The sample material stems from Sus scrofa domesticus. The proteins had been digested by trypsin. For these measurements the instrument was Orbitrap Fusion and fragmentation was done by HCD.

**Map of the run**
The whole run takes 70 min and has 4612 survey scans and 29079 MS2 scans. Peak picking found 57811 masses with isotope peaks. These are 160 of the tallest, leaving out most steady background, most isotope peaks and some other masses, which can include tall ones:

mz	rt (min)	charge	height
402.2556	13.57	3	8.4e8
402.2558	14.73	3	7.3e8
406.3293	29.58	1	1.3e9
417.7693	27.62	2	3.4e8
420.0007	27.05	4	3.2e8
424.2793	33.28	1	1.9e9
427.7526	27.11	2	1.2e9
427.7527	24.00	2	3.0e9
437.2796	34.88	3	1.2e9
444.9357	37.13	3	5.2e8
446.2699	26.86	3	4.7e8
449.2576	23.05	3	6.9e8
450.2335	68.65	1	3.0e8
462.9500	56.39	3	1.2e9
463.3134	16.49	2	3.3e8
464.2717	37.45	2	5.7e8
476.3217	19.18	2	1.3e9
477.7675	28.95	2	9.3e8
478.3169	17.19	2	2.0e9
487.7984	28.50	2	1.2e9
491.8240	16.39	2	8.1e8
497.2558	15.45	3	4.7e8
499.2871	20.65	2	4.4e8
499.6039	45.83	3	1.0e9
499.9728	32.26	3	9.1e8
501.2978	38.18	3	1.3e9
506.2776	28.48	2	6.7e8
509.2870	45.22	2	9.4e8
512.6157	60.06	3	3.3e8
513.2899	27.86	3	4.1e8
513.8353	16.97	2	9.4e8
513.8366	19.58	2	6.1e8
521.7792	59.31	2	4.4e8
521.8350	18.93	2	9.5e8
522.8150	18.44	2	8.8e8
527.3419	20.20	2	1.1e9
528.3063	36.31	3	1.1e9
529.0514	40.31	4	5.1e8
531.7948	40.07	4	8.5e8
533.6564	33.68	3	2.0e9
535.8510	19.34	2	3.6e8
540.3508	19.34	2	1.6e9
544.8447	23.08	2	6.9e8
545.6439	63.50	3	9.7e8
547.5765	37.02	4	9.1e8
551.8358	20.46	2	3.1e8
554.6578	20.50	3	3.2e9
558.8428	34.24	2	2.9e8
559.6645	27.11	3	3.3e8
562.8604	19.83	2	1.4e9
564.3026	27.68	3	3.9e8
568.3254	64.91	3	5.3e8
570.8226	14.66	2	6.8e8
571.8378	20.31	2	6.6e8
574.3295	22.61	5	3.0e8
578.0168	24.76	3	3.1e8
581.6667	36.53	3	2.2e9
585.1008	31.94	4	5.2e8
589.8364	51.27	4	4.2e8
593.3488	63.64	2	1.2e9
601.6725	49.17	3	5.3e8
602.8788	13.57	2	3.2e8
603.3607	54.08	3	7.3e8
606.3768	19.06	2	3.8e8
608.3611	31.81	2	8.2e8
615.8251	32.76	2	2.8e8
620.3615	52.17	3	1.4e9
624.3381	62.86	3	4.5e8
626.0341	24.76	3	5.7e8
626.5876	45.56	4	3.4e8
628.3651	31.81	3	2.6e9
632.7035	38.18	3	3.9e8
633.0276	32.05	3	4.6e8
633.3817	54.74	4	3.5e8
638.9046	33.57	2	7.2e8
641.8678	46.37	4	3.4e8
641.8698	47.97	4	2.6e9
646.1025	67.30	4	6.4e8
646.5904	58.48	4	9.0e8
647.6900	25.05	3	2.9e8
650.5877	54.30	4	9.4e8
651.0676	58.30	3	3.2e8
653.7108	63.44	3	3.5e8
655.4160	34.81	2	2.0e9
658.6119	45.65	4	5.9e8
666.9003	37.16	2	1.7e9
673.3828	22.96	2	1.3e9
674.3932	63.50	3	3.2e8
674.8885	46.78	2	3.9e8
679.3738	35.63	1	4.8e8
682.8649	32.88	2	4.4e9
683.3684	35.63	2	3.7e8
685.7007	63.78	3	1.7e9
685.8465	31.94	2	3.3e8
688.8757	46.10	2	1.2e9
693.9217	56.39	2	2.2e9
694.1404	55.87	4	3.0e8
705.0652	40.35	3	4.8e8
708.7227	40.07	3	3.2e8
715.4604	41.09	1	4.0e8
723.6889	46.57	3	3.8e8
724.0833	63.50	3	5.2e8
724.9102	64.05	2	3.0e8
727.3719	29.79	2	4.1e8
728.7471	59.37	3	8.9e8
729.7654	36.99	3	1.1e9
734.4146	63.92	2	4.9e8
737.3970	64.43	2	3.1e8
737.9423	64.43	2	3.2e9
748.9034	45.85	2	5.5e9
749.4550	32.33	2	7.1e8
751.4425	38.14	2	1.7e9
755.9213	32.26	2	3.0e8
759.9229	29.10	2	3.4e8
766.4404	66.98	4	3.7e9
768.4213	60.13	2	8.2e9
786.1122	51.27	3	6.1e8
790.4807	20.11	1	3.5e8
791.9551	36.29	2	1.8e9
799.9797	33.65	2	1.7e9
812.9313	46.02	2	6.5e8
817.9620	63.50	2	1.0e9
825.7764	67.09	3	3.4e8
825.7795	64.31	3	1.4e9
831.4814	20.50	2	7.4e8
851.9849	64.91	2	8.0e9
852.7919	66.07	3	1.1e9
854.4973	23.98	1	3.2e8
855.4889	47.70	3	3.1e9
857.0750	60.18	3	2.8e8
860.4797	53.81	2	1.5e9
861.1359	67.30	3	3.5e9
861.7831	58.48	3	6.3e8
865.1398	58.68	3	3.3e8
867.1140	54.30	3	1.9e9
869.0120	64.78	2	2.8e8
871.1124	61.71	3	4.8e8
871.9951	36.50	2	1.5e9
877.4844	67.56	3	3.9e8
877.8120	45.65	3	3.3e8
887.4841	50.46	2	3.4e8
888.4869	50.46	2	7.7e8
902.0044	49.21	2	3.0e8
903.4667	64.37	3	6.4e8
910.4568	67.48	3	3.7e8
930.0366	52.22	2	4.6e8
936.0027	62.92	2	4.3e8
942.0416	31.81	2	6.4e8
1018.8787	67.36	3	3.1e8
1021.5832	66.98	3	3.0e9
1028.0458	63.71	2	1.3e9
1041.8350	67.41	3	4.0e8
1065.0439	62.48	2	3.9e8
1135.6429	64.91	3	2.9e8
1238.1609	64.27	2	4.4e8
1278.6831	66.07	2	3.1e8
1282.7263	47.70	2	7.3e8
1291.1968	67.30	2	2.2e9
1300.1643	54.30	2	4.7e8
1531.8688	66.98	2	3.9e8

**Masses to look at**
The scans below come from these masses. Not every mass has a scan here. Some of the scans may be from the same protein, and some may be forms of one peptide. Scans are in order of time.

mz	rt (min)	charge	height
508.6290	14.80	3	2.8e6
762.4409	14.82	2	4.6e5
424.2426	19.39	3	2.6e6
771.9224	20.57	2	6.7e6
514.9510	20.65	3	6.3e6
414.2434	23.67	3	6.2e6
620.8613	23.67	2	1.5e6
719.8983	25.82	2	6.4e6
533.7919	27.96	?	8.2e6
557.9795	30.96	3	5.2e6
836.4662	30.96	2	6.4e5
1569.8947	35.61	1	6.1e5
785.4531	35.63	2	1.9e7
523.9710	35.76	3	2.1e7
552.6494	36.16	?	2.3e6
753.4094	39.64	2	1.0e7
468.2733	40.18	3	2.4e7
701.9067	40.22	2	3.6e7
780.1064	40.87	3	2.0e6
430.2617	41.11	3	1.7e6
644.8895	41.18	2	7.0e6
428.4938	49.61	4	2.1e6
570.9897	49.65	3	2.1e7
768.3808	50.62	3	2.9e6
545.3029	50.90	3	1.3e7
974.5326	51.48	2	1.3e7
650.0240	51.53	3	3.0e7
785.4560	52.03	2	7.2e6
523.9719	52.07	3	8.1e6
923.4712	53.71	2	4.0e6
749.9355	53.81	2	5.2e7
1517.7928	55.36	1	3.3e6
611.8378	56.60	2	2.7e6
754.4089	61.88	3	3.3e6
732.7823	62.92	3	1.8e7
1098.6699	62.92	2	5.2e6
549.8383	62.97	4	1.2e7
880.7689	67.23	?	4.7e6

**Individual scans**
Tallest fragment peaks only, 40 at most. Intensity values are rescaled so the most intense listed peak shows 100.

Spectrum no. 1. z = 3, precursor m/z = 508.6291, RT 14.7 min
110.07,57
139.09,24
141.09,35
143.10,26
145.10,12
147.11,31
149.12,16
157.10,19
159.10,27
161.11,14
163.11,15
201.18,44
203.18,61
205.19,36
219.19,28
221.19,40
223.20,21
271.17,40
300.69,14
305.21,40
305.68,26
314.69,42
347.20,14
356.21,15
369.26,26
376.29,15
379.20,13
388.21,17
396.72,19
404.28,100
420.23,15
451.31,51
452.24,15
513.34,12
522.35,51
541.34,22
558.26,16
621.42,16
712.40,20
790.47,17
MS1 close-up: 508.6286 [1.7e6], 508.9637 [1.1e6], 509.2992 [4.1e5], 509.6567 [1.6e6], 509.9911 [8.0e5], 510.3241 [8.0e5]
Hits:
  [+304.2054]-VHSM[+15.9949]QVAK[+304.2054] (confident)
Identified fragments:
- 404.28: b1
- 110.07: imm H
- 451.31: y1
- 522.35: y2
- 314.69: b3^2
- 305.21: whole tag
- 271.17: b2^2
- 305.68: b3-H2O^2
- 541.34: b2
- 388.21: b4^2
- 621.42: y3
- 452.24: b5^2
- 376.29: a1
- 379.20: b4-H2O^2
- 513.34: a2

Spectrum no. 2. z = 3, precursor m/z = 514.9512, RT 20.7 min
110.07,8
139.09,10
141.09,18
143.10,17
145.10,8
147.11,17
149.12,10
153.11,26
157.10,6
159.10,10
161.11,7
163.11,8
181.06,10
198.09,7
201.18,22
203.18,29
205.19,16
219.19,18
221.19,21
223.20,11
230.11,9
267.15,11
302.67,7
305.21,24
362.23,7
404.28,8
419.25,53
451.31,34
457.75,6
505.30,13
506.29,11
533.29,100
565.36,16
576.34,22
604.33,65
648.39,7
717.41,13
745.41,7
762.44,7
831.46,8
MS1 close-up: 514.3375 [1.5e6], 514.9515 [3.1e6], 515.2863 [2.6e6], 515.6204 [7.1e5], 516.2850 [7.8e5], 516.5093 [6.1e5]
Hits:
  [+304.2054]-NNAINM[+15.9949]NK[+304.2054] (possible)
  [+304.2054]-NNALNM[+15.9949]NK[+304.2054] (possible)
Leucine and isoleucine cannot be told apart here.
Identified fragments (first sequence):
- 533.29: b2
- 604.33: b3
- 419.25: b1
- 451.31: y1
- 305.21: whole tag
- 576.34: a3
- 565.36: y2
- 505.30: a2
- 717.41: b4
- 831.46: b5
- 762.44: y4-CH4SO
- 648.39: y3-CH4SO

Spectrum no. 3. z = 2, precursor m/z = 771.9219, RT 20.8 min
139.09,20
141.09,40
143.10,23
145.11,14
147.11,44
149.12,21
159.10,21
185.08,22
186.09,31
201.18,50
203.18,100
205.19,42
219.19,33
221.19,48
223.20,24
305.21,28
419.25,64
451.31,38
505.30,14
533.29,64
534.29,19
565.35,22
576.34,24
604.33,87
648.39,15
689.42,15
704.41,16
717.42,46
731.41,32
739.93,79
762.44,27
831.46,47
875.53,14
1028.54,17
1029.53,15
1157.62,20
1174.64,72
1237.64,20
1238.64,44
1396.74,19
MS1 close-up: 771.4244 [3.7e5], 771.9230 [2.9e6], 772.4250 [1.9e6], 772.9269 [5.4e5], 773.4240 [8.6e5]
Hits:
  [+304.2054]-NNAINM[+15.9949]NK[+304.2054] (possible)
  [+304.2054]-NNALNM[+15.9949]NK[+304.2054] (possible)
Leucine and isoleucine cannot be told apart here.
Identified fragments (first sequence):
- 604.33: b3
- 739.93: prec-CH4SO^2
- 419.25: b1
- 533.29: b2
- 831.46: b5
- 717.42: b4
- 451.31: y1
- 762.44: y4-CH4SO
- 576.34: a3
- 565.35: y2
- 648.39: y3-CH4SO
- 689.42: a4
- 505.30: a2

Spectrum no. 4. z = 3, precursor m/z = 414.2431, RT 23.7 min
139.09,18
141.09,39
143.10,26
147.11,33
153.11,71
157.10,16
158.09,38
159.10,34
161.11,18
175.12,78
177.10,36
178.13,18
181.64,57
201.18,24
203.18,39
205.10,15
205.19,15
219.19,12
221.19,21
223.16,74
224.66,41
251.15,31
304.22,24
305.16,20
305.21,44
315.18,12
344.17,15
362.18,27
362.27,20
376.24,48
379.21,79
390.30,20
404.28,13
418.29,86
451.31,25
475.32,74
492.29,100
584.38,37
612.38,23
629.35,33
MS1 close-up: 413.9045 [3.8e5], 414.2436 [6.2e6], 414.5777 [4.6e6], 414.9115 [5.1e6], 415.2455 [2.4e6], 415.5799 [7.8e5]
Hits:
  [+304.2054]-LGHHIGFR (confident)
Identified fragments:
- 492.29: y4
- 379.21: y3
- 175.12: y1
- 223.16: int(HI-CO)
- 475.32: b2
- 158.09: y1-NH3
- 584.38: a3
- 177.10: int(GF-CO)
- 629.35: y5
- 251.15: int(HI)
- 362.18: y3-NH3
- 612.38: b3
- 305.16: y2-NH3
- 205.10: int(GF)
- 315.18: y5^2

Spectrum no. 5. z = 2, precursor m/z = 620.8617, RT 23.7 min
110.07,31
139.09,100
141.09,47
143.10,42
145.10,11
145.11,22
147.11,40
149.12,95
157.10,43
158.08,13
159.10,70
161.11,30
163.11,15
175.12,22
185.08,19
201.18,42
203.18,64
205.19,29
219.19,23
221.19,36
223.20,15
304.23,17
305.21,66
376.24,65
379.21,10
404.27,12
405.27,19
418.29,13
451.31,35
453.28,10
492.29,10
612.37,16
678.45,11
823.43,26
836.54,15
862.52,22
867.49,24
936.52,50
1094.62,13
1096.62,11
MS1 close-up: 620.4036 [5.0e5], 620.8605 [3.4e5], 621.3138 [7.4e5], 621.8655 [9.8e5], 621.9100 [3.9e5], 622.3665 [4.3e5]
Same neutral mass as scan 4, at another charge and at about the same time. Recurring here: scan 4's b3, y1, y3 and y4.
Hits:
  [+304.2054]-LGHHIGFR (likely)
Identified fragments:
- 110.07: imm H
- 823.43: y7
- 862.52: b5
- 175.12: y1
- 612.37: b3
- 418.29: b1
- 492.29: y4
- 379.21: y3

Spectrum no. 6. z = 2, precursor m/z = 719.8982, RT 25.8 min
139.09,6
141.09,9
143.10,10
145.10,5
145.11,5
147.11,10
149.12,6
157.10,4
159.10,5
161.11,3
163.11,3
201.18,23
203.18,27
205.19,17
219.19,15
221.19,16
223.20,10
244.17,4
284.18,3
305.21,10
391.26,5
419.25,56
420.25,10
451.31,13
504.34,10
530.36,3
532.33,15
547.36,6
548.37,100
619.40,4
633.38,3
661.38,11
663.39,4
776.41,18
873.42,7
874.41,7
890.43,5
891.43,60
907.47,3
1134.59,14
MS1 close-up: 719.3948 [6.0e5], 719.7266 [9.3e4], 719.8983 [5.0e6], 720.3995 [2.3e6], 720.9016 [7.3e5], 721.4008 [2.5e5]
Hits:
  [+304.2054]-NIEDDPK[+304.2054] (confident)
Identified fragments:
- 548.37: y2
- 891.43: b5
- 419.25: b1
- 776.41: b4
- 532.33: b2
- 451.31: y1
- 661.38: b3
- 305.21: whole tag
- 504.34: a2
- 873.42: b5-H2O
- 874.41: b5-NH3
- 890.43: y5-NH3
- 391.26: a1
- 663.39: y3
- 530.36: y2-H2O
- 907.47: y5
- 633.38: a3

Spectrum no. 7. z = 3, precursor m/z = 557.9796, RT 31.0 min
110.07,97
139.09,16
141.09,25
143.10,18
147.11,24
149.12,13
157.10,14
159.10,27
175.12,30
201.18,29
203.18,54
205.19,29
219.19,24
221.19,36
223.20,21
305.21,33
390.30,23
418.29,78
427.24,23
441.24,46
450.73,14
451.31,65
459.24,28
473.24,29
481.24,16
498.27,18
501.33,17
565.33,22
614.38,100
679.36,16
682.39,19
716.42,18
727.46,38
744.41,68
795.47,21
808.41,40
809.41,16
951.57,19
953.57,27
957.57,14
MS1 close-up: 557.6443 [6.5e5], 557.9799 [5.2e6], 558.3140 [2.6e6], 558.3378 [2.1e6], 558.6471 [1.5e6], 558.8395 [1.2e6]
Hits:
  [+304.2054]-IM[+15.9949]NEHLYK[+304.2054] (confident)
Identified fragments:
- 614.38: y2
- 110.07: imm H
- 418.29: b1
- 744.41: b4-CH4SO
- 451.31: y1
- 808.41: b4
- 727.46: y3
- 473.24: b5^2
- 390.30: a1
- 565.33: b2
- 501.33: b2-CH4SO
- 679.36: b3

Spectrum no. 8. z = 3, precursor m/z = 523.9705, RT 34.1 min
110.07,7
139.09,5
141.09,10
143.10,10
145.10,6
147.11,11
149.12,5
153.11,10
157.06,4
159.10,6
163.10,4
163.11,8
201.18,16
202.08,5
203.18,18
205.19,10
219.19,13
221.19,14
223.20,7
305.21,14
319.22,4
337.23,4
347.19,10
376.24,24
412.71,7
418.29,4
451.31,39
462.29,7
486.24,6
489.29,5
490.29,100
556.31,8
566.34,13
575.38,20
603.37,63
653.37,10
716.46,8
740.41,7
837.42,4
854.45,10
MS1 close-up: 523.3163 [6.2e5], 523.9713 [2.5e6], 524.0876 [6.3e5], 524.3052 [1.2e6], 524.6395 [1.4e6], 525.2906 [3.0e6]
Hits:
  [+304.2054]-ANLINSSDK[+304.2054] (confident)
Identified fragments:
- 490.29: b2
- 603.37: b3
- 451.31: y1
- 376.24: b1
- 575.38: a3
- 305.21: whole tag
- 566.34: y2
- 854.45: y5
- 653.37: y3
- 716.46: b4
- 462.29: a2
- 740.41: y4
- 202.08: int(NS)
- 837.42: y5-NH3

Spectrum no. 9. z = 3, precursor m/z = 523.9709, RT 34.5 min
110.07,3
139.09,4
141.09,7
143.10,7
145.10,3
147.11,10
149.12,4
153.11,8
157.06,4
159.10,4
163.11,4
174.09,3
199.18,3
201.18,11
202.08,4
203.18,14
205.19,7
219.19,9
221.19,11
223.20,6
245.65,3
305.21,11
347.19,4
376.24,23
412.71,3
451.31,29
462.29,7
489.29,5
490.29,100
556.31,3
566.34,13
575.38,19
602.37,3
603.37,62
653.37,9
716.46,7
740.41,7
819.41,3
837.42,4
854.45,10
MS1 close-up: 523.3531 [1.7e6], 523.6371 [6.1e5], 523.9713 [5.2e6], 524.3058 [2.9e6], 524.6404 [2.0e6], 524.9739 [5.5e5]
Same precursor as scan 8 and at about the same time. Shared peaks include scan 8's b2, b3, b4, y1, y2, y3, y4 and y5.
Hits:
  [+304.2054]-ANLINSSDK[+304.2054] (confident)
Identified fragments:
- 490.29: b2
- 603.37: b3
- 451.31: y1
- 376.24: b1
- 575.38: a3
- 566.34: y2
- 854.45: y5
- 653.37: y3
- 716.46: b4
- 462.29: a2
- 740.41: y4
- 202.08: int(NS)
- 837.42: y5-NH3
- 174.09: int(NS-CO)

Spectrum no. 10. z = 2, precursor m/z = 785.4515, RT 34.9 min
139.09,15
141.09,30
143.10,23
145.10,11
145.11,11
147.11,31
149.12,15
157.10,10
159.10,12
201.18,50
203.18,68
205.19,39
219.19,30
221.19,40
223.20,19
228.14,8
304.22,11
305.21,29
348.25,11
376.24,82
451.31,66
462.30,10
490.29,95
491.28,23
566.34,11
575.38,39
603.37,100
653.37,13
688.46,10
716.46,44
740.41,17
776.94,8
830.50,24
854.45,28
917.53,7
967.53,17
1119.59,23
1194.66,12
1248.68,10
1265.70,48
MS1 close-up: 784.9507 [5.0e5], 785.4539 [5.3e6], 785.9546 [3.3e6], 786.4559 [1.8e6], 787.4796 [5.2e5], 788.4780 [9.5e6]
The same neutral mass as scan 8, in a different charge state. Shared peaks include that scan's b2, b3, b4, y1, y2, y3, y4 and y5.
Hits:
  [+304.2054]-ANLINSSDK[+304.2054] (confident)
Identified fragments:
- 603.37: b3
- 490.29: b2
- 376.24: b1
- 451.31: y1
- 716.46: b4
- 575.38: a3
- 854.45: y5
- 830.50: b5
- 1119.59: b8
- 967.53: y6
- 740.41: y4
- 653.37: y3
- 1194.66: y8
- 566.34: y2
- 348.25: a1
- 462.30: a2
- 688.46: a4
- 776.94: prec-NH3^2
- 228.14: int(NL)
- 917.53: b6

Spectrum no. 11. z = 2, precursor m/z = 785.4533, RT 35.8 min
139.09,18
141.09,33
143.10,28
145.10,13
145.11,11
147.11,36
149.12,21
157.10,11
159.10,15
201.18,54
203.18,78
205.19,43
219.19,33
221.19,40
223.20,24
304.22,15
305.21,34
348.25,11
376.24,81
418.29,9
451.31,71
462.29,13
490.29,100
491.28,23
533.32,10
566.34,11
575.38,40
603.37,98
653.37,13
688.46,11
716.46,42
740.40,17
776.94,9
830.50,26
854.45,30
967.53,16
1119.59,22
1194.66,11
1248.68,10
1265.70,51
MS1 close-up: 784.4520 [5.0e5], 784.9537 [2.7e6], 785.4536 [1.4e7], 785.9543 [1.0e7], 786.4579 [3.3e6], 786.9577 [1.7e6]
The same neutral mass as scan 9, at another charge. Recurring here: that scan's b2, b3, b4, y1, y2, y3, y4 and y5.
Hits:
  [+304.2054]-ANLINSSDK[+304.2054] (confident)
Identified fragments:
- 490.29: b2
- 603.37: b3
- 376.24: b1
- 451.31: y1
- 716.46: b4
- 575.38: a3
- 854.45: y5
- 830.50: b5
- 1119.59: b8
- 740.40: y4
- 967.53: y6
- 653.37: y3
- 462.29: a2
- 1194.66: y8
- 566.34: y2
- 688.46: a4
- 348.25: a1
- 776.94: prec-NH3^2

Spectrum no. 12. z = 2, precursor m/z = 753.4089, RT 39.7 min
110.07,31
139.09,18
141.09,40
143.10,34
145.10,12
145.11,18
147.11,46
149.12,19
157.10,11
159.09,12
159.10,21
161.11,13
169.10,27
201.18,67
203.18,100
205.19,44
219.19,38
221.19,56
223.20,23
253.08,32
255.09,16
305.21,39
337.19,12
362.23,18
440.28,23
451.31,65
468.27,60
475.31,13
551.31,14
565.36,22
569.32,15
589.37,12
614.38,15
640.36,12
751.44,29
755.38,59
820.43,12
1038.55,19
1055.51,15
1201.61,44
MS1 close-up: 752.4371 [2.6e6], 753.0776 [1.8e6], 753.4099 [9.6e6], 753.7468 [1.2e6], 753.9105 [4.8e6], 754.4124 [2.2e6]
Hits:
  [+304.2054]-YTADWNK[+304.2054] (confident)
Identified fragments:
- 451.31: y1
- 468.27: b1
- 755.38: b4
- 305.21: whole tag
- 751.44: y3
- 440.28: a1
- 565.36: y2
- 1038.55: y6
- 569.32: b2
- 1055.51: b6
- 551.31: b2-H2O
- 159.09: imm W
- 640.36: b3

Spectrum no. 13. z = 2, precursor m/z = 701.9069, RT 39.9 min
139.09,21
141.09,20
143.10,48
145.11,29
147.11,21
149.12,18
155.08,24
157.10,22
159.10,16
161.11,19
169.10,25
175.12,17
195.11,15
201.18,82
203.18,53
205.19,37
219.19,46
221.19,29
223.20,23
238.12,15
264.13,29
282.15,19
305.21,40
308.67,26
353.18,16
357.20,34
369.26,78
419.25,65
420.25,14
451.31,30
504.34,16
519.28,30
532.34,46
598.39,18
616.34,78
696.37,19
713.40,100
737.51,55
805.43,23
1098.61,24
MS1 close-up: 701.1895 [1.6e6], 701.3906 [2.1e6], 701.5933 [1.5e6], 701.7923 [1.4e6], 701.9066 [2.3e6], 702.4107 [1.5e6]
Hits:
  [+304.2054]-NIASDFK[+304.2054] (probable)
Identified fragments:
- 419.25: b1
- 532.34: b2
- 305.21: whole tag
- 451.31: y1
- 805.43: b5
- 696.37: y3-NH3
- 598.39: y2
- 504.34: a2

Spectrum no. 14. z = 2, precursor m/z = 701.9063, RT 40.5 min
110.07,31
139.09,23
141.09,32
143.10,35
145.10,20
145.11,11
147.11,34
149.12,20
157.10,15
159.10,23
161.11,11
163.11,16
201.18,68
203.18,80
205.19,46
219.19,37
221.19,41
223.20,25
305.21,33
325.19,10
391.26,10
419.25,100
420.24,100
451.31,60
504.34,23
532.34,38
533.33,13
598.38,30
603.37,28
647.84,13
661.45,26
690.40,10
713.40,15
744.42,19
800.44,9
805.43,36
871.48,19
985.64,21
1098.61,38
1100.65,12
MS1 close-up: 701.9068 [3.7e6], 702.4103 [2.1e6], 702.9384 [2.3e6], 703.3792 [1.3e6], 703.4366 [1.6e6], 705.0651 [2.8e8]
Same precursor as scan 13. Recurring here: scan 13's b1, b2, b5, y1 and y2.
Hits:
  [+304.2054]-NIASDFK[+304.2054] (confident)
Identified fragments:
- 419.25: b1
- 451.31: y1
- 532.34: b2
- 805.43: b5
- 598.38: y2
- 603.37: b3
- 504.34: a2
- 871.48: y5
- 391.26: a1
- 690.40: b4
- 800.44: y4

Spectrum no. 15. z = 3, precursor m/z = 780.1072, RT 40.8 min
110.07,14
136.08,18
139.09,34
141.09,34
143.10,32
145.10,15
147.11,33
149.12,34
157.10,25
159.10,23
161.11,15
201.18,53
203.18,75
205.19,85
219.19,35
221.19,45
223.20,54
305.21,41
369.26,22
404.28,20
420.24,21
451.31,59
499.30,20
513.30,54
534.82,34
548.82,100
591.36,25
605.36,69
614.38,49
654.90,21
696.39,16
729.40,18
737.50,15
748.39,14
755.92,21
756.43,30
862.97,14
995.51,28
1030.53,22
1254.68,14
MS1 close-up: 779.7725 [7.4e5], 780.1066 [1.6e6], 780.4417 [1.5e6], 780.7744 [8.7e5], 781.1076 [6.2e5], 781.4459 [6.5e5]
Hits:
  [+304.2054]-K[+304.2054]C[+57.0215]QALVSDVDYK[+304.2054] (confident)
Identified fragments:
- 548.82: b4^2
- 605.36: b5^2
- 451.31: y1
- 513.30: b3^2
- 614.38: y2
- 756.43: b8^2 isotope
- 1030.53: y6
- 369.26: b1^2
- 755.92: b8^2
- 654.90: b6^2
- 729.40: y3
- 136.08: imm Y
- 737.50: b1
- 862.97: b10^2

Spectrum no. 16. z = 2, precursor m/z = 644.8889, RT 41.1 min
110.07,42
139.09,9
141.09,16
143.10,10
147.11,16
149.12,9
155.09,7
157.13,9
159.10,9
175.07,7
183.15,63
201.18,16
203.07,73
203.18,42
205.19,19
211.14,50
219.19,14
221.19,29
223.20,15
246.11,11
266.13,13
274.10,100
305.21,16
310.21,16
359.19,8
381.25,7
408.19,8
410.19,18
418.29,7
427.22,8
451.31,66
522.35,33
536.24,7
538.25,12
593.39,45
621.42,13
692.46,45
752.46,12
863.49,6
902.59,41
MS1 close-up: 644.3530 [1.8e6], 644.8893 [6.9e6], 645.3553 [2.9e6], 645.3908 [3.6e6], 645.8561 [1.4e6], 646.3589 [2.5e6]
Hits:
  SDAIPIVAAK[+304.2054] (confident)
Identified fragments:
- 274.10: b3
- 203.07: b2
- 451.31: y1
- 183.15: int(IP-CO)
- 211.14: int(IP)
- 593.39: y3
- 692.46: y4
- 902.59: y6
- 522.35: y2
- 310.21: int(PIV)
- 246.11: a3
- 175.07: a2

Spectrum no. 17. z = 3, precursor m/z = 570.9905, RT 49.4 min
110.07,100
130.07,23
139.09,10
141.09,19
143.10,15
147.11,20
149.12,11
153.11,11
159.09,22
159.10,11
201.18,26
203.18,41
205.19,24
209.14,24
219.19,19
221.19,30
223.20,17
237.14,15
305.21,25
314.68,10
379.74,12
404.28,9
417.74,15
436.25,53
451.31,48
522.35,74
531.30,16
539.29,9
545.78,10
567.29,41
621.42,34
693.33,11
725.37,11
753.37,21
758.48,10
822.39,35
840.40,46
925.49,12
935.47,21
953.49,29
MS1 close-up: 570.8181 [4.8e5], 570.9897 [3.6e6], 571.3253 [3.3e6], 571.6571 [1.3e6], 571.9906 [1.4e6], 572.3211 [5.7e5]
Hits:
  [+304.2054]-MMWSLHVAK[+304.2054] (confident)
Identified fragments:
- 110.07: imm H
- 522.35: y2
- 436.25: b1
- 451.31: y1
- 840.40: b4
- 567.29: b2
- 822.39: b4-H2O
- 621.42: y3
- 953.49: b5
- 209.14: int(HV-CO)
- 159.09: imm W
- 753.37: b3
- 935.47: b5-H2O
- 237.14: int(HV)
- 379.74: y4^2
- 925.49: a5
- 725.37: a3
- 758.48: y4
- 545.78: b6^2
- 539.29: a2

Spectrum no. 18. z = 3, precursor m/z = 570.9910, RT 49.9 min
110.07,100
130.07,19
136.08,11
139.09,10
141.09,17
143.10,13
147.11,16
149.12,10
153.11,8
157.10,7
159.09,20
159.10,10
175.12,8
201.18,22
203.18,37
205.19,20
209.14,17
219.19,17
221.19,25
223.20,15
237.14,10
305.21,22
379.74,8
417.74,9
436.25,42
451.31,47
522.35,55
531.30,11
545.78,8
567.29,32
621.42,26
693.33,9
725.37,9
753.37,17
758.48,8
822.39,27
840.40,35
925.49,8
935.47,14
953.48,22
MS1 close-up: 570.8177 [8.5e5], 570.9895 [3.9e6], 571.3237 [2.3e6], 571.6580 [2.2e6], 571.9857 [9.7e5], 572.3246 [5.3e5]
The same precursor as scan 17 and at about the same time. The peaks in common include that scan's b4, b5, b6^2, y1, y2, y3, y4 and y4^2.
Hits:
  [+304.2054]-MMWSLHVAK[+304.2054] (confident)
Identified fragments:
- 110.07: imm H
- 522.35: y2
- 451.31: y1
- 436.25: b1
- 840.40: b4
- 567.29: b2
- 822.39: b4-H2O
- 621.42: y3
- 953.48: b5
- 159.09: imm W
- 209.14: int(HV-CO)
- 753.37: b3
- 935.47: b5-H2O
- 237.14: int(HV)
- 725.37: a3
- 925.49: a5
- 758.48: y4
- 379.74: y4^2
- 545.78: b6^2

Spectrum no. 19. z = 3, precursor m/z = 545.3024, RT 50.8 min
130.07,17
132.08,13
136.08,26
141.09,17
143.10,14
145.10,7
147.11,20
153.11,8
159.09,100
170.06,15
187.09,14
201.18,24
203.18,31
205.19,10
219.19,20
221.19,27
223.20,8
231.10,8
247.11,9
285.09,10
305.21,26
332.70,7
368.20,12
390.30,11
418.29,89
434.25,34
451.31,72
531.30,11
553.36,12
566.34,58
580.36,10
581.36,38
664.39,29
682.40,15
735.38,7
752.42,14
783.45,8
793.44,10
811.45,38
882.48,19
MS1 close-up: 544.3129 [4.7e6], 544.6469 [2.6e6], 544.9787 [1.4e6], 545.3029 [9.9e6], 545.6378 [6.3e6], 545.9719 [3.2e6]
Hits:
  [+304.2054]-LYTEAWDK[+304.2054] (confident)
Identified fragments:
- 159.09: imm W
- 418.29: b1
- 451.31: y1
- 566.34: y2
- 811.45: b4
- 581.36: b2
- 664.39: b3-H2O
- 136.08: imm Y
- 882.48: b5
- 682.40: b3
- 752.42: y3
- 553.36: a2
- 368.20: y3-NH3^2
- 390.30: a1
- 793.44: b4-H2O
- 783.45: a4
- 231.10: int(TE)

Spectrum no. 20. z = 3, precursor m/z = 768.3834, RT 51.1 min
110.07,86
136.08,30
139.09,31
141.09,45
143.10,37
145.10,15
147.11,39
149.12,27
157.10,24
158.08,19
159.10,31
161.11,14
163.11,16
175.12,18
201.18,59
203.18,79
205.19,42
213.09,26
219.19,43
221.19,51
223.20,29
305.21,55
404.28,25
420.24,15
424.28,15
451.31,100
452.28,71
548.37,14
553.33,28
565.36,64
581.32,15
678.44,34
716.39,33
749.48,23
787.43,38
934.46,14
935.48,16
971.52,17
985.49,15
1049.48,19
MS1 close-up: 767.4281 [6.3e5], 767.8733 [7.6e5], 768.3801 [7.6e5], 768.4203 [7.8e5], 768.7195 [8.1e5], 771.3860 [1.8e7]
Hits:
  [+304.2054]-FTYAM[+15.9949]DTM[+15.9949]EQALNK[+304.2054] (confident)
Identified fragments:
- 451.31: y1
- 452.28: b1
- 565.36: y2
- 787.43: b4
- 678.44: y3
- 716.39: b3
- 136.08: imm Y
- 553.33: b2
- 749.48: y4
- 1049.48: b6
- 985.49: b6-CH4SO
- 424.28: a1
- 934.46: b5

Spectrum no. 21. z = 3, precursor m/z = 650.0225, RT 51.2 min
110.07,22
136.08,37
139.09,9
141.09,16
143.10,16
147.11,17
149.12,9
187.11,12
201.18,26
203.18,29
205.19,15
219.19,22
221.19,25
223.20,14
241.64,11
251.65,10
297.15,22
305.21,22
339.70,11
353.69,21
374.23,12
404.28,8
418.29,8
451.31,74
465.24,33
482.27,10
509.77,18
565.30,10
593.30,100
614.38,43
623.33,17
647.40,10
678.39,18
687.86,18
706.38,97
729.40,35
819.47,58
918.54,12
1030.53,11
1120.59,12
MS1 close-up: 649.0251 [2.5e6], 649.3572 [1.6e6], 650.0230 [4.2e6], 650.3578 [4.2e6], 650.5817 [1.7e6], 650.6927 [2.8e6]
Hits:
  [+304.2054]-C[+57.0215]QILVSDVDYK[+304.2054] (confident)
Identified fragments:
- 593.30: b2
- 706.38: b3
- 451.31: y1
- 819.47: b4
- 614.38: y2
- 136.08: imm Y
- 729.40: y3
- 465.24: b1
- 678.39: y9^2
- 187.11: int(VS)
- 918.54: b5
- 1120.59: b7
- 1030.53: y6
- 565.30: y7^2

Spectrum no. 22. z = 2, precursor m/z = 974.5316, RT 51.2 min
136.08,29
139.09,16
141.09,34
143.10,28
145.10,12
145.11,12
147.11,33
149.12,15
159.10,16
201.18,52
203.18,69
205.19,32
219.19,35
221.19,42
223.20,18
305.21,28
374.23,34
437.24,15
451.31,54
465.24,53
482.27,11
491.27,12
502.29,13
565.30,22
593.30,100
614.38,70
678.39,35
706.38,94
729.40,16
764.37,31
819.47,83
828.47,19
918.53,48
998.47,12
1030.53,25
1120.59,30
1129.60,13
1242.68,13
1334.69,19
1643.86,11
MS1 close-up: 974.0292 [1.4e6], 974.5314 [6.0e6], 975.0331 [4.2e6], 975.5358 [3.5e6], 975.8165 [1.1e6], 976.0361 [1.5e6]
Same neutral mass as scan 21, in a different charge state and at about the same time. The peaks in common include scan 21's b5, b7, y1, y2, y3, y6, y7^2 and y9^2.
Hits:
  [+304.2054]-C[+57.0215]QILVSDVDYK[+304.2054] (confident)
Identified fragments:
- 593.30: b2
- 706.38: b3
- 819.47: b4
- 614.38: y2
- 451.31: y1
- 465.24: b1
- 918.53: b5
- 678.39: y9^2
- 1120.59: b7
- 136.08: imm Y
- 1030.53: y6
- 565.30: y7^2
- 828.47: y4
- 1334.69: b9
- 729.40: y3
- 437.24: a1
- 1242.68: y8
- 1129.60: y7

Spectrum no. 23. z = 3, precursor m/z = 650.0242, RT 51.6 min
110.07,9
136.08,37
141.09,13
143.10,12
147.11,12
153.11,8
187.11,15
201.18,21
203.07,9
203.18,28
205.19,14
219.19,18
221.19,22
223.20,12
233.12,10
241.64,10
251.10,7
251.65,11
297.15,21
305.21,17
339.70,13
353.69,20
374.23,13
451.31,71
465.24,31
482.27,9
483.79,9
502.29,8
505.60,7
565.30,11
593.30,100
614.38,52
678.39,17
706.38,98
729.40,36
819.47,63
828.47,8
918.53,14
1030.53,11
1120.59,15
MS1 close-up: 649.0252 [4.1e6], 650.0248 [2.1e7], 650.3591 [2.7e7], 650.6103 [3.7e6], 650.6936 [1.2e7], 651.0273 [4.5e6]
Same neutral mass as scan 22, in a different charge state and at about the same time. The peaks in common include scan 22's b7, y1, y2, y3, y4, y6, y7^2 and y9^2.
Hits:
  [+304.2054]-C[+57.0215]QILVSDVDYK[+304.2054] (confident)
Identified fragments:
- 593.30: b2
- 706.38: b3
- 451.31: y1
- 819.47: b4
- 614.38: y2
- 136.08: imm Y
- 729.40: y3
- 465.24: b1
- 678.39: y9^2
- 1120.59: b7
- 187.11: int(VS)
- 918.53: b5
- 1030.53: y6
- 565.30: y7^2
- 203.07: int(SD)
- 828.47: y4

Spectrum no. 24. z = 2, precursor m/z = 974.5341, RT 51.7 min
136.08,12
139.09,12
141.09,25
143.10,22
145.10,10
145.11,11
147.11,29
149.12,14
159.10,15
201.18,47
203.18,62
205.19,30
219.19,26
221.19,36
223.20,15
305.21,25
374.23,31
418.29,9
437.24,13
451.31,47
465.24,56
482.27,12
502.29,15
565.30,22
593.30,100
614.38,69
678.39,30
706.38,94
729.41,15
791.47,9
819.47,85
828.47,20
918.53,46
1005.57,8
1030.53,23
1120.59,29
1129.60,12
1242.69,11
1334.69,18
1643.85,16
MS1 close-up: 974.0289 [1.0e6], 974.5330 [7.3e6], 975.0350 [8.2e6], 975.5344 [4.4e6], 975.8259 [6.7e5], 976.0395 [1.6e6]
The same neutral mass as scan 23, at another charge and at about the same time. Shared peaks include that scan's b7, y1, y2, y3, y4, y6, y7^2 and y9^2.
Hits:
  [+304.2054]-C[+57.0215]QILVSDVDYK[+304.2054] (confident)
Identified fragments:
- 593.30: b2
- 706.38: b3
- 819.47: b4
- 614.38: y2
- 465.24: b1
- 451.31: y1
- 918.53: b5
- 678.39: y9^2
- 1120.59: b7
- 1030.53: y6
- 565.30: y7^2
- 828.47: y4
- 1334.69: b9
- 729.41: y3
- 437.24: a1
- 1129.60: y7
- 136.08: imm Y
- 1242.69: y8
- 791.47: a4
- 1005.57: b6

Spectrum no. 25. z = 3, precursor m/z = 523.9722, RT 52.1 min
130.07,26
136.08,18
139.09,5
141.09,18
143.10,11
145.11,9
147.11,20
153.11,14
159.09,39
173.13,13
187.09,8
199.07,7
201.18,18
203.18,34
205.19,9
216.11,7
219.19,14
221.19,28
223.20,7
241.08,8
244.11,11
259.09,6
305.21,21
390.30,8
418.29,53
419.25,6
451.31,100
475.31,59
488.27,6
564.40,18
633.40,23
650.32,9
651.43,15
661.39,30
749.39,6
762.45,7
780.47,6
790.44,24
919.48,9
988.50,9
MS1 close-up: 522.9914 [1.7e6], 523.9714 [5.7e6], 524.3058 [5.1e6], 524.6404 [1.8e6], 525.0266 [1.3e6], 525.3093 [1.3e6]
Hits:
  [+304.2054]-LGWEESLK[+304.2054] (confident)
Identified fragments:
- 451.31: y1
- 475.31: b2
- 418.29: b1
- 159.09: imm W
- 661.39: b3
- 790.44: b4
- 633.40: a3
- 564.40: y2
- 651.43: y3
- 244.11: int(GW)
- 988.50: b6-H2O
- 919.48: b5
- 390.30: a1
- 241.08: int(EE-H2O)
- 762.45: y4-H2O
- 259.09: int(EE)
- 780.47: y4

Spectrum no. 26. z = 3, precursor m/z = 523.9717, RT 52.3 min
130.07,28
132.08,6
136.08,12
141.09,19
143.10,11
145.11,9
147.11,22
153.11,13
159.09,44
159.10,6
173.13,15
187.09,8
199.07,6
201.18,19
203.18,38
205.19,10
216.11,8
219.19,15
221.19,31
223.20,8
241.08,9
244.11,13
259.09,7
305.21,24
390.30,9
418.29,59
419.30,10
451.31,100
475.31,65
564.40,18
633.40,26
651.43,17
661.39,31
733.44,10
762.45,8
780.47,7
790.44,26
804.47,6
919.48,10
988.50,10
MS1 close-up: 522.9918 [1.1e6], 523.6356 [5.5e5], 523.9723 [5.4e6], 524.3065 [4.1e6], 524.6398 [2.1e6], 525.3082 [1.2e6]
Same precursor as scan 25 and at about the same time. The peaks in common include scan 25's b2, b3, b4, b5, y1, y2, y3 and y4.
Hits:
  [+304.2054]-LGWEESLK[+304.2054] (confident)
Identified fragments:
- 451.31: y1
- 475.31: b2
- 418.29: b1
- 159.09: imm W
- 661.39: b3
- 633.40: a3
- 790.44: b4
- 305.21: whole tag
- 564.40: y2
- 651.43: y3
- 988.50: b6-H2O
- 919.48: b5
- 390.30: a1
- 241.08: int(EE-H2O)
- 762.45: y4-H2O
- 780.47: y4
- 259.09: int(EE)

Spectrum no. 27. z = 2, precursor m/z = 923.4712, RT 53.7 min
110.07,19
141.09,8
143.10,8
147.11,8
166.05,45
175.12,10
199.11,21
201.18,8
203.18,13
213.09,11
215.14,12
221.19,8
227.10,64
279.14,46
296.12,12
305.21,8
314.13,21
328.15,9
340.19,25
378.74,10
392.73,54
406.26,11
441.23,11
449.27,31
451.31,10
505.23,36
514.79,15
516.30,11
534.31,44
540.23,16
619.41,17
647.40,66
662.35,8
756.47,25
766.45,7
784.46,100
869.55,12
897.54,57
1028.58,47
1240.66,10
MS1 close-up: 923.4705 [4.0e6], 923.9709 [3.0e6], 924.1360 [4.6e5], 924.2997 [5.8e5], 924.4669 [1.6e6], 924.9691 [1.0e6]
Hits:
  [+304.2054]-TQIHIMPDTPEIM[+15.9949] (confident)
Identified fragments:
- 784.46: b4
- 647.40: b3
- 227.10: int(PE)
- 897.54: b5
- 1028.58: b6
- 279.14: y2
- 166.05: y1
- 534.31: b2
- 505.23: y4
- 756.47: a4
- 340.19: int(PEI)
- 199.11: int(TP)
- 314.13: int(PDT)
- 110.07: imm H
- 619.41: a3
- 540.23: int(PDTPE)
- 514.79: b6^2
- 869.55: a5
- 296.12: int(PDT-H2O)
- 215.14: y2-CH4SO
- 441.23: y4-CH4SO
- 213.09: int(PD)
- 406.26: b1
- 516.30: b2-H2O
- 1240.66: b8
- 328.15: int(TPE)
- 662.35: b9-H2O^2
- 766.45: b4-H2O

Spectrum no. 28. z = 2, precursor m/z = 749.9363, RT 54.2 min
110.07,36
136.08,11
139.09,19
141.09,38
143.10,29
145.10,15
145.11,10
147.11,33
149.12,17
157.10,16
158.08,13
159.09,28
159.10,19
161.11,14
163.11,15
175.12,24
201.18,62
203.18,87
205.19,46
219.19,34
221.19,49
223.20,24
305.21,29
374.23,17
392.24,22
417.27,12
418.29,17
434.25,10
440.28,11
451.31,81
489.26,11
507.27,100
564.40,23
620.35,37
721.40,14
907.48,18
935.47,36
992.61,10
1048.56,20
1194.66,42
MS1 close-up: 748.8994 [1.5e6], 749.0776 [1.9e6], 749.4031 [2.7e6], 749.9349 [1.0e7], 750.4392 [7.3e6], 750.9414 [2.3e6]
Hits:
  [+304.2054]-SDLEWLK[+304.2054] (possible)
Identified fragments:
- 507.27: b2
- 451.31: y1
- 620.35: b3
- 935.47: b5
- 159.09: imm W
- 564.40: y2
- 392.24: b1
- 1048.56: b6
- 907.48: a5
- 489.26: b2-H2O
- 992.61: y5

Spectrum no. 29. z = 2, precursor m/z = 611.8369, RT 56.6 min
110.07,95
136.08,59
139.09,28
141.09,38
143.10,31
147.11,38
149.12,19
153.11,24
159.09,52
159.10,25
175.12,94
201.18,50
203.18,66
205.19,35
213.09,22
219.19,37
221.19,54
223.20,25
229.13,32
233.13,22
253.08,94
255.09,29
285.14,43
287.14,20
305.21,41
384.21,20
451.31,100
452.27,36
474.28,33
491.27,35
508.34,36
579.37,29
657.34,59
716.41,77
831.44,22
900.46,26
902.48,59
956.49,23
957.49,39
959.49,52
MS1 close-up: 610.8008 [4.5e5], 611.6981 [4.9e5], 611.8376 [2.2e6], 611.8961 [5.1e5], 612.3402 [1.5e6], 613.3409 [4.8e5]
Hits:
  [+304.2054]-SDLEWLR (probable)
Identified fragments:
- 175.12: y1
- 716.41: y5
- 159.09: imm W
- 474.28: y3
- 831.44: y6

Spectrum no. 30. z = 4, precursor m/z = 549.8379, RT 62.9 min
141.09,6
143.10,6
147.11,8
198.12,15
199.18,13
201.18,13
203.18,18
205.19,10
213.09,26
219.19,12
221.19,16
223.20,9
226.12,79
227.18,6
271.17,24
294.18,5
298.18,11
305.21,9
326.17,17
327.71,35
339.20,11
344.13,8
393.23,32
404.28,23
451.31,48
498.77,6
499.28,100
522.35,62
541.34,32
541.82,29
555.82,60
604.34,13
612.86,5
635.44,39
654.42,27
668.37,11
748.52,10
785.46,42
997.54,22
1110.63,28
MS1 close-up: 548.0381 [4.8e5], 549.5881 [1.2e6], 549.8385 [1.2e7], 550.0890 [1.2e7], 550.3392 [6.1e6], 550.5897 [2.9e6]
Hits:
  [+304.2054]-VHIMPDIPQIILAK[+304.2054] (confident)
Identified fragments:
- 499.28: b6^2
- 226.12: int(PQ)
- 522.35: y2
- 555.82: b7^2
- 451.31: y1
- 785.46: b4
- 635.44: y3
- 327.71: b3^2
- 393.23: b4^2
- 541.34: b2
- 1110.63: b7
- 654.42: b3
- 213.09: int(PD)
- 271.17: b2^2
- 404.28: b1
- 997.54: b6
- 326.17: int(PDI)
- 198.12: int(PQ-CO)
- 199.18: int(II-CO)
- 604.34: b8^2
- 668.37: b9^2
- 339.20: int(IPQ)
- 748.52: y4
- 344.13: int(MPD)
- 227.18: int(II)

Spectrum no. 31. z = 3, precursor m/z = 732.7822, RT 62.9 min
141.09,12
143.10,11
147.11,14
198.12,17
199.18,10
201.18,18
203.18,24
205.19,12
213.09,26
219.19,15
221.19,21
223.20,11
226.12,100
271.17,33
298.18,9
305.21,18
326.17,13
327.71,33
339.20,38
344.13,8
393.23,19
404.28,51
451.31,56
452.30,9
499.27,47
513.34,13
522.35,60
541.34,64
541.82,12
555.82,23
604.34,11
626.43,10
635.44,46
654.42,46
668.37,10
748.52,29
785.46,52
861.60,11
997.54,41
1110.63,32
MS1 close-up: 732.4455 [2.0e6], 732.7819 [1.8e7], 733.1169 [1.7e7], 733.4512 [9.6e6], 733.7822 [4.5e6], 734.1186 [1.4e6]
Same neutral mass as scan 30, at another charge and at about the same time. Shared peaks include that scan's b7, b7^2, b8^2, b9^2, y1, y2, y3 and y4.
Hits:
  [+304.2054]-VHIMPDIPQIILAK[+304.2054] (confident)
Identified fragments:
- 226.12: int(PQ)
- 541.34: b2
- 522.35: y2
- 451.31: y1
- 785.46: b4
- 404.28: b1
- 499.27: b6^2
- 654.42: b3
- 635.44: y3
- 997.54: b6
- 339.20: int(IPQ)
- 271.17: b2^2
- 327.71: b3^2
- 1110.63: b7
- 748.52: y4
- 213.09: int(PD)
- 555.82: b7^2
- 393.23: b4^2
- 198.12: int(PQ-CO)
- 326.17: int(PDI)
- 513.34: a2
- 861.60: y5
- 604.34: b8^2
- 626.43: a3
- 668.37: b9^2
- 344.13: int(MPD)

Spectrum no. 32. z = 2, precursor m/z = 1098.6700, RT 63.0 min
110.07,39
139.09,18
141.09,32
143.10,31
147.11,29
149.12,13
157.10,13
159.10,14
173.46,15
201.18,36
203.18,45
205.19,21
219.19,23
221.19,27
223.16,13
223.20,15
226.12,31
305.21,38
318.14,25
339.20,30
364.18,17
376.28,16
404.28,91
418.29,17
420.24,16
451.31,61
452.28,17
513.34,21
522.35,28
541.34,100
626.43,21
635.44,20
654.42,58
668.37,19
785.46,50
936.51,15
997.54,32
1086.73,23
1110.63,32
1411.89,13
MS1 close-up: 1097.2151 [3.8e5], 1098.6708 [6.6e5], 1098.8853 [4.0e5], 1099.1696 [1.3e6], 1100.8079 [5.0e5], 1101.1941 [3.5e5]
Same neutral mass as scan 31, in a different charge state and at about the same time. Recurring here: scan 31's b3, b4, b6, b7, b9^2, y1, y2 and y3.
Hits:
  [+304.2054]-VHIMPDIPQIILAK[+304.2054] (confident)
Identified fragments:
- 541.34: b2
- 404.28: b1
- 451.31: y1
- 654.42: b3
- 785.46: b4
- 110.07: imm H
- 997.54: b6
- 1110.63: b7
- 226.12: int(PQ)
- 339.20: int(IPQ)
- 522.35: y2
- 1086.73: y7
- 513.34: a2
- 626.43: a3
- 635.44: y3
- 668.37: b9^2
- 376.28: a1
- 1411.89: y10

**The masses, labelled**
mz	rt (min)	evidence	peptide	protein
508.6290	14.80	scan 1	[+304.2054]-VHSM[+15.9949]QVAK[+304.2054]	Nebulin isoform 3 (A0A481BBQ7)
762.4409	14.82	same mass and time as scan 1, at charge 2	[+304.2054]-VHSM[+15.9949]QVAK[+304.2054]	Nebulin isoform 3 (A0A481BBQ7)
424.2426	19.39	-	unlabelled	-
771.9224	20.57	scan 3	[+304.2054]-NNAINM[+15.9949]NK[+304.2054] (I or L uncertain)	Nebulin isoform 3 (A0A481BBQ7)
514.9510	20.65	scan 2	[+304.2054]-NNAINM[+15.9949]NK[+304.2054] (I or L uncertain)	Nebulin isoform 3 (A0A481BBQ7)
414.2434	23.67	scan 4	[+304.2054]-LGHHIGFR	Nebulin isoform 3 (A0A481BBQ7)
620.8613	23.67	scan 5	[+304.2054]-LGHHIGFR (uncertain)	Nebulin isoform 3 (A0A481BBQ7), if the peptide is right
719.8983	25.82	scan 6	[+304.2054]-NIEDDPK[+304.2054]	Nebulin isoform 3 (A0A481BBQ7)
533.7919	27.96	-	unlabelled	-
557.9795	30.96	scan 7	[+304.2054]-IM[+15.9949]NEHLYK[+304.2054]	Nebulin isoform 3 (A0A481BBQ7)
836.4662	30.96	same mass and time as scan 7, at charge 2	[+304.2054]-IM[+15.9949]NEHLYK[+304.2054]	Nebulin isoform 3 (A0A481BBQ7)
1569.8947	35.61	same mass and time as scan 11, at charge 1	[+304.2054]-ANLINSSDK[+304.2054]	Nebulin isoform 3 (A0A481BBQ7)
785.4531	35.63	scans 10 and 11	[+304.2054]-ANLINSSDK[+304.2054]	Nebulin isoform 3 (A0A481BBQ7)
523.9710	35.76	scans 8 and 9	[+304.2054]-ANLINSSDK[+304.2054]	Nebulin isoform 3 (A0A481BBQ7)
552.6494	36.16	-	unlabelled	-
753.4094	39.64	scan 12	[+304.2054]-YTADWNK[+304.2054]	Nebulin isoform 3 (A0A481BBQ7)
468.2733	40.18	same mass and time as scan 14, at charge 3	[+304.2054]-NIASDFK[+304.2054]	Nebulin isoform 3 (A0A481BBQ7)
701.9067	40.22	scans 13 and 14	[+304.2054]-NIASDFK[+304.2054]	Nebulin isoform 3 (A0A481BBQ7)
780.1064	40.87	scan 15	[+304.2054]-K[+304.2054]C[+57.0215]QALVSDVDYK[+304.2054]	Nebulin isoform 3 (A0A481BBQ7)
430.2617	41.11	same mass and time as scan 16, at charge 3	SDAIPIVAAK[+304.2054]	Nebulin isoform 3 (A0A481BBQ7)
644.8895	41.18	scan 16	SDAIPIVAAK[+304.2054]	Nebulin isoform 3 (A0A481BBQ7)
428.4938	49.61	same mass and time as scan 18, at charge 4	[+304.2054]-MMWSLHVAK[+304.2054]	Nebulin isoform 3 (A0A481BBQ7)
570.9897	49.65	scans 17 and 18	[+304.2054]-MMWSLHVAK[+304.2054]	Nebulin isoform 3 (A0A481BBQ7)
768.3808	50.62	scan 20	[+304.2054]-FTYAM[+15.9949]DTM[+15.9949]EQALNK[+304.2054]	Nebulin isoform 3 (A0A481BBQ7)
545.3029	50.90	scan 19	[+304.2054]-LYTEAWDK[+304.2054]	Nebulin isoform 3 (A0A481BBQ7)
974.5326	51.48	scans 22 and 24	[+304.2054]-C[+57.0215]QILVSDVDYK[+304.2054]	Nebulin isoform 3 (A0A481BBQ7)
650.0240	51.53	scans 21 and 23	[+304.2054]-C[+57.0215]QILVSDVDYK[+304.2054]	Nebulin isoform 3 (A0A481BBQ7)
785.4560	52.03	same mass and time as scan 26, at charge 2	[+304.2054]-LGWEESLK[+304.2054]	Nebulin isoform 3 (A0A481BBQ7)
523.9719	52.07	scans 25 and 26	[+304.2054]-LGWEESLK[+304.2054]	Nebulin isoform 3 (A0A481BBQ7)
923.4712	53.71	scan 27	[+304.2054]-TQIHIMPDTPEIM[+15.9949]	Nebulin isoform 3 (A0A481BBQ7)
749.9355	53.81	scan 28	[+304.2054]-SDLEWLK[+304.2054] (uncertain)	Nebulin isoform 3 (A0A481BBQ7), if the peptide is right
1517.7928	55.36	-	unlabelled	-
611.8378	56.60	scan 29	[+304.2054]-SDLEWLR	Nebulin isoform 3 (A0A481BBQ7)
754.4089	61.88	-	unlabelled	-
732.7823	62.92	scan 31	[+304.2054]-VHIMPDIPQIILAK[+304.2054]	Nebulin isoform 3 (A0A481BBQ7)
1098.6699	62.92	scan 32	[+304.2054]-VHIMPDIPQIILAK[+304.2054]	Nebulin isoform 3 (A0A481BBQ7)
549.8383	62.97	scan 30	[+304.2054]-VHIMPDIPQIILAK[+304.2054]	Nebulin isoform 3 (A0A481BBQ7)
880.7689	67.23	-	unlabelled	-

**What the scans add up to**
- Scans 1, 2, 3, 4, 6, 7, 8, 9, 10, 11, 12, 13, 14, 15, 16, 17, 18, 19, 20, 21, 22, 23, 24, 25, 26, 27, 29, 30, 31 and 32: 18 peptides of Nebulin isoform 3 (A0A481BBQ7). These scans cover residues 1540-1546, 1696-1709, 1958-1965, 1975-1988, 2059-2066, 2208-2214, 2245-2252, 2287-2294, 2342-2353, 2385-2391, 2476-2484, 2538-2544, 2586-2596, 2684-2691, 2693-2700, 2703-2715, 2745-2754 and 2788-2796 of its 6704 residues. Scans 5 and 28 may belong here too.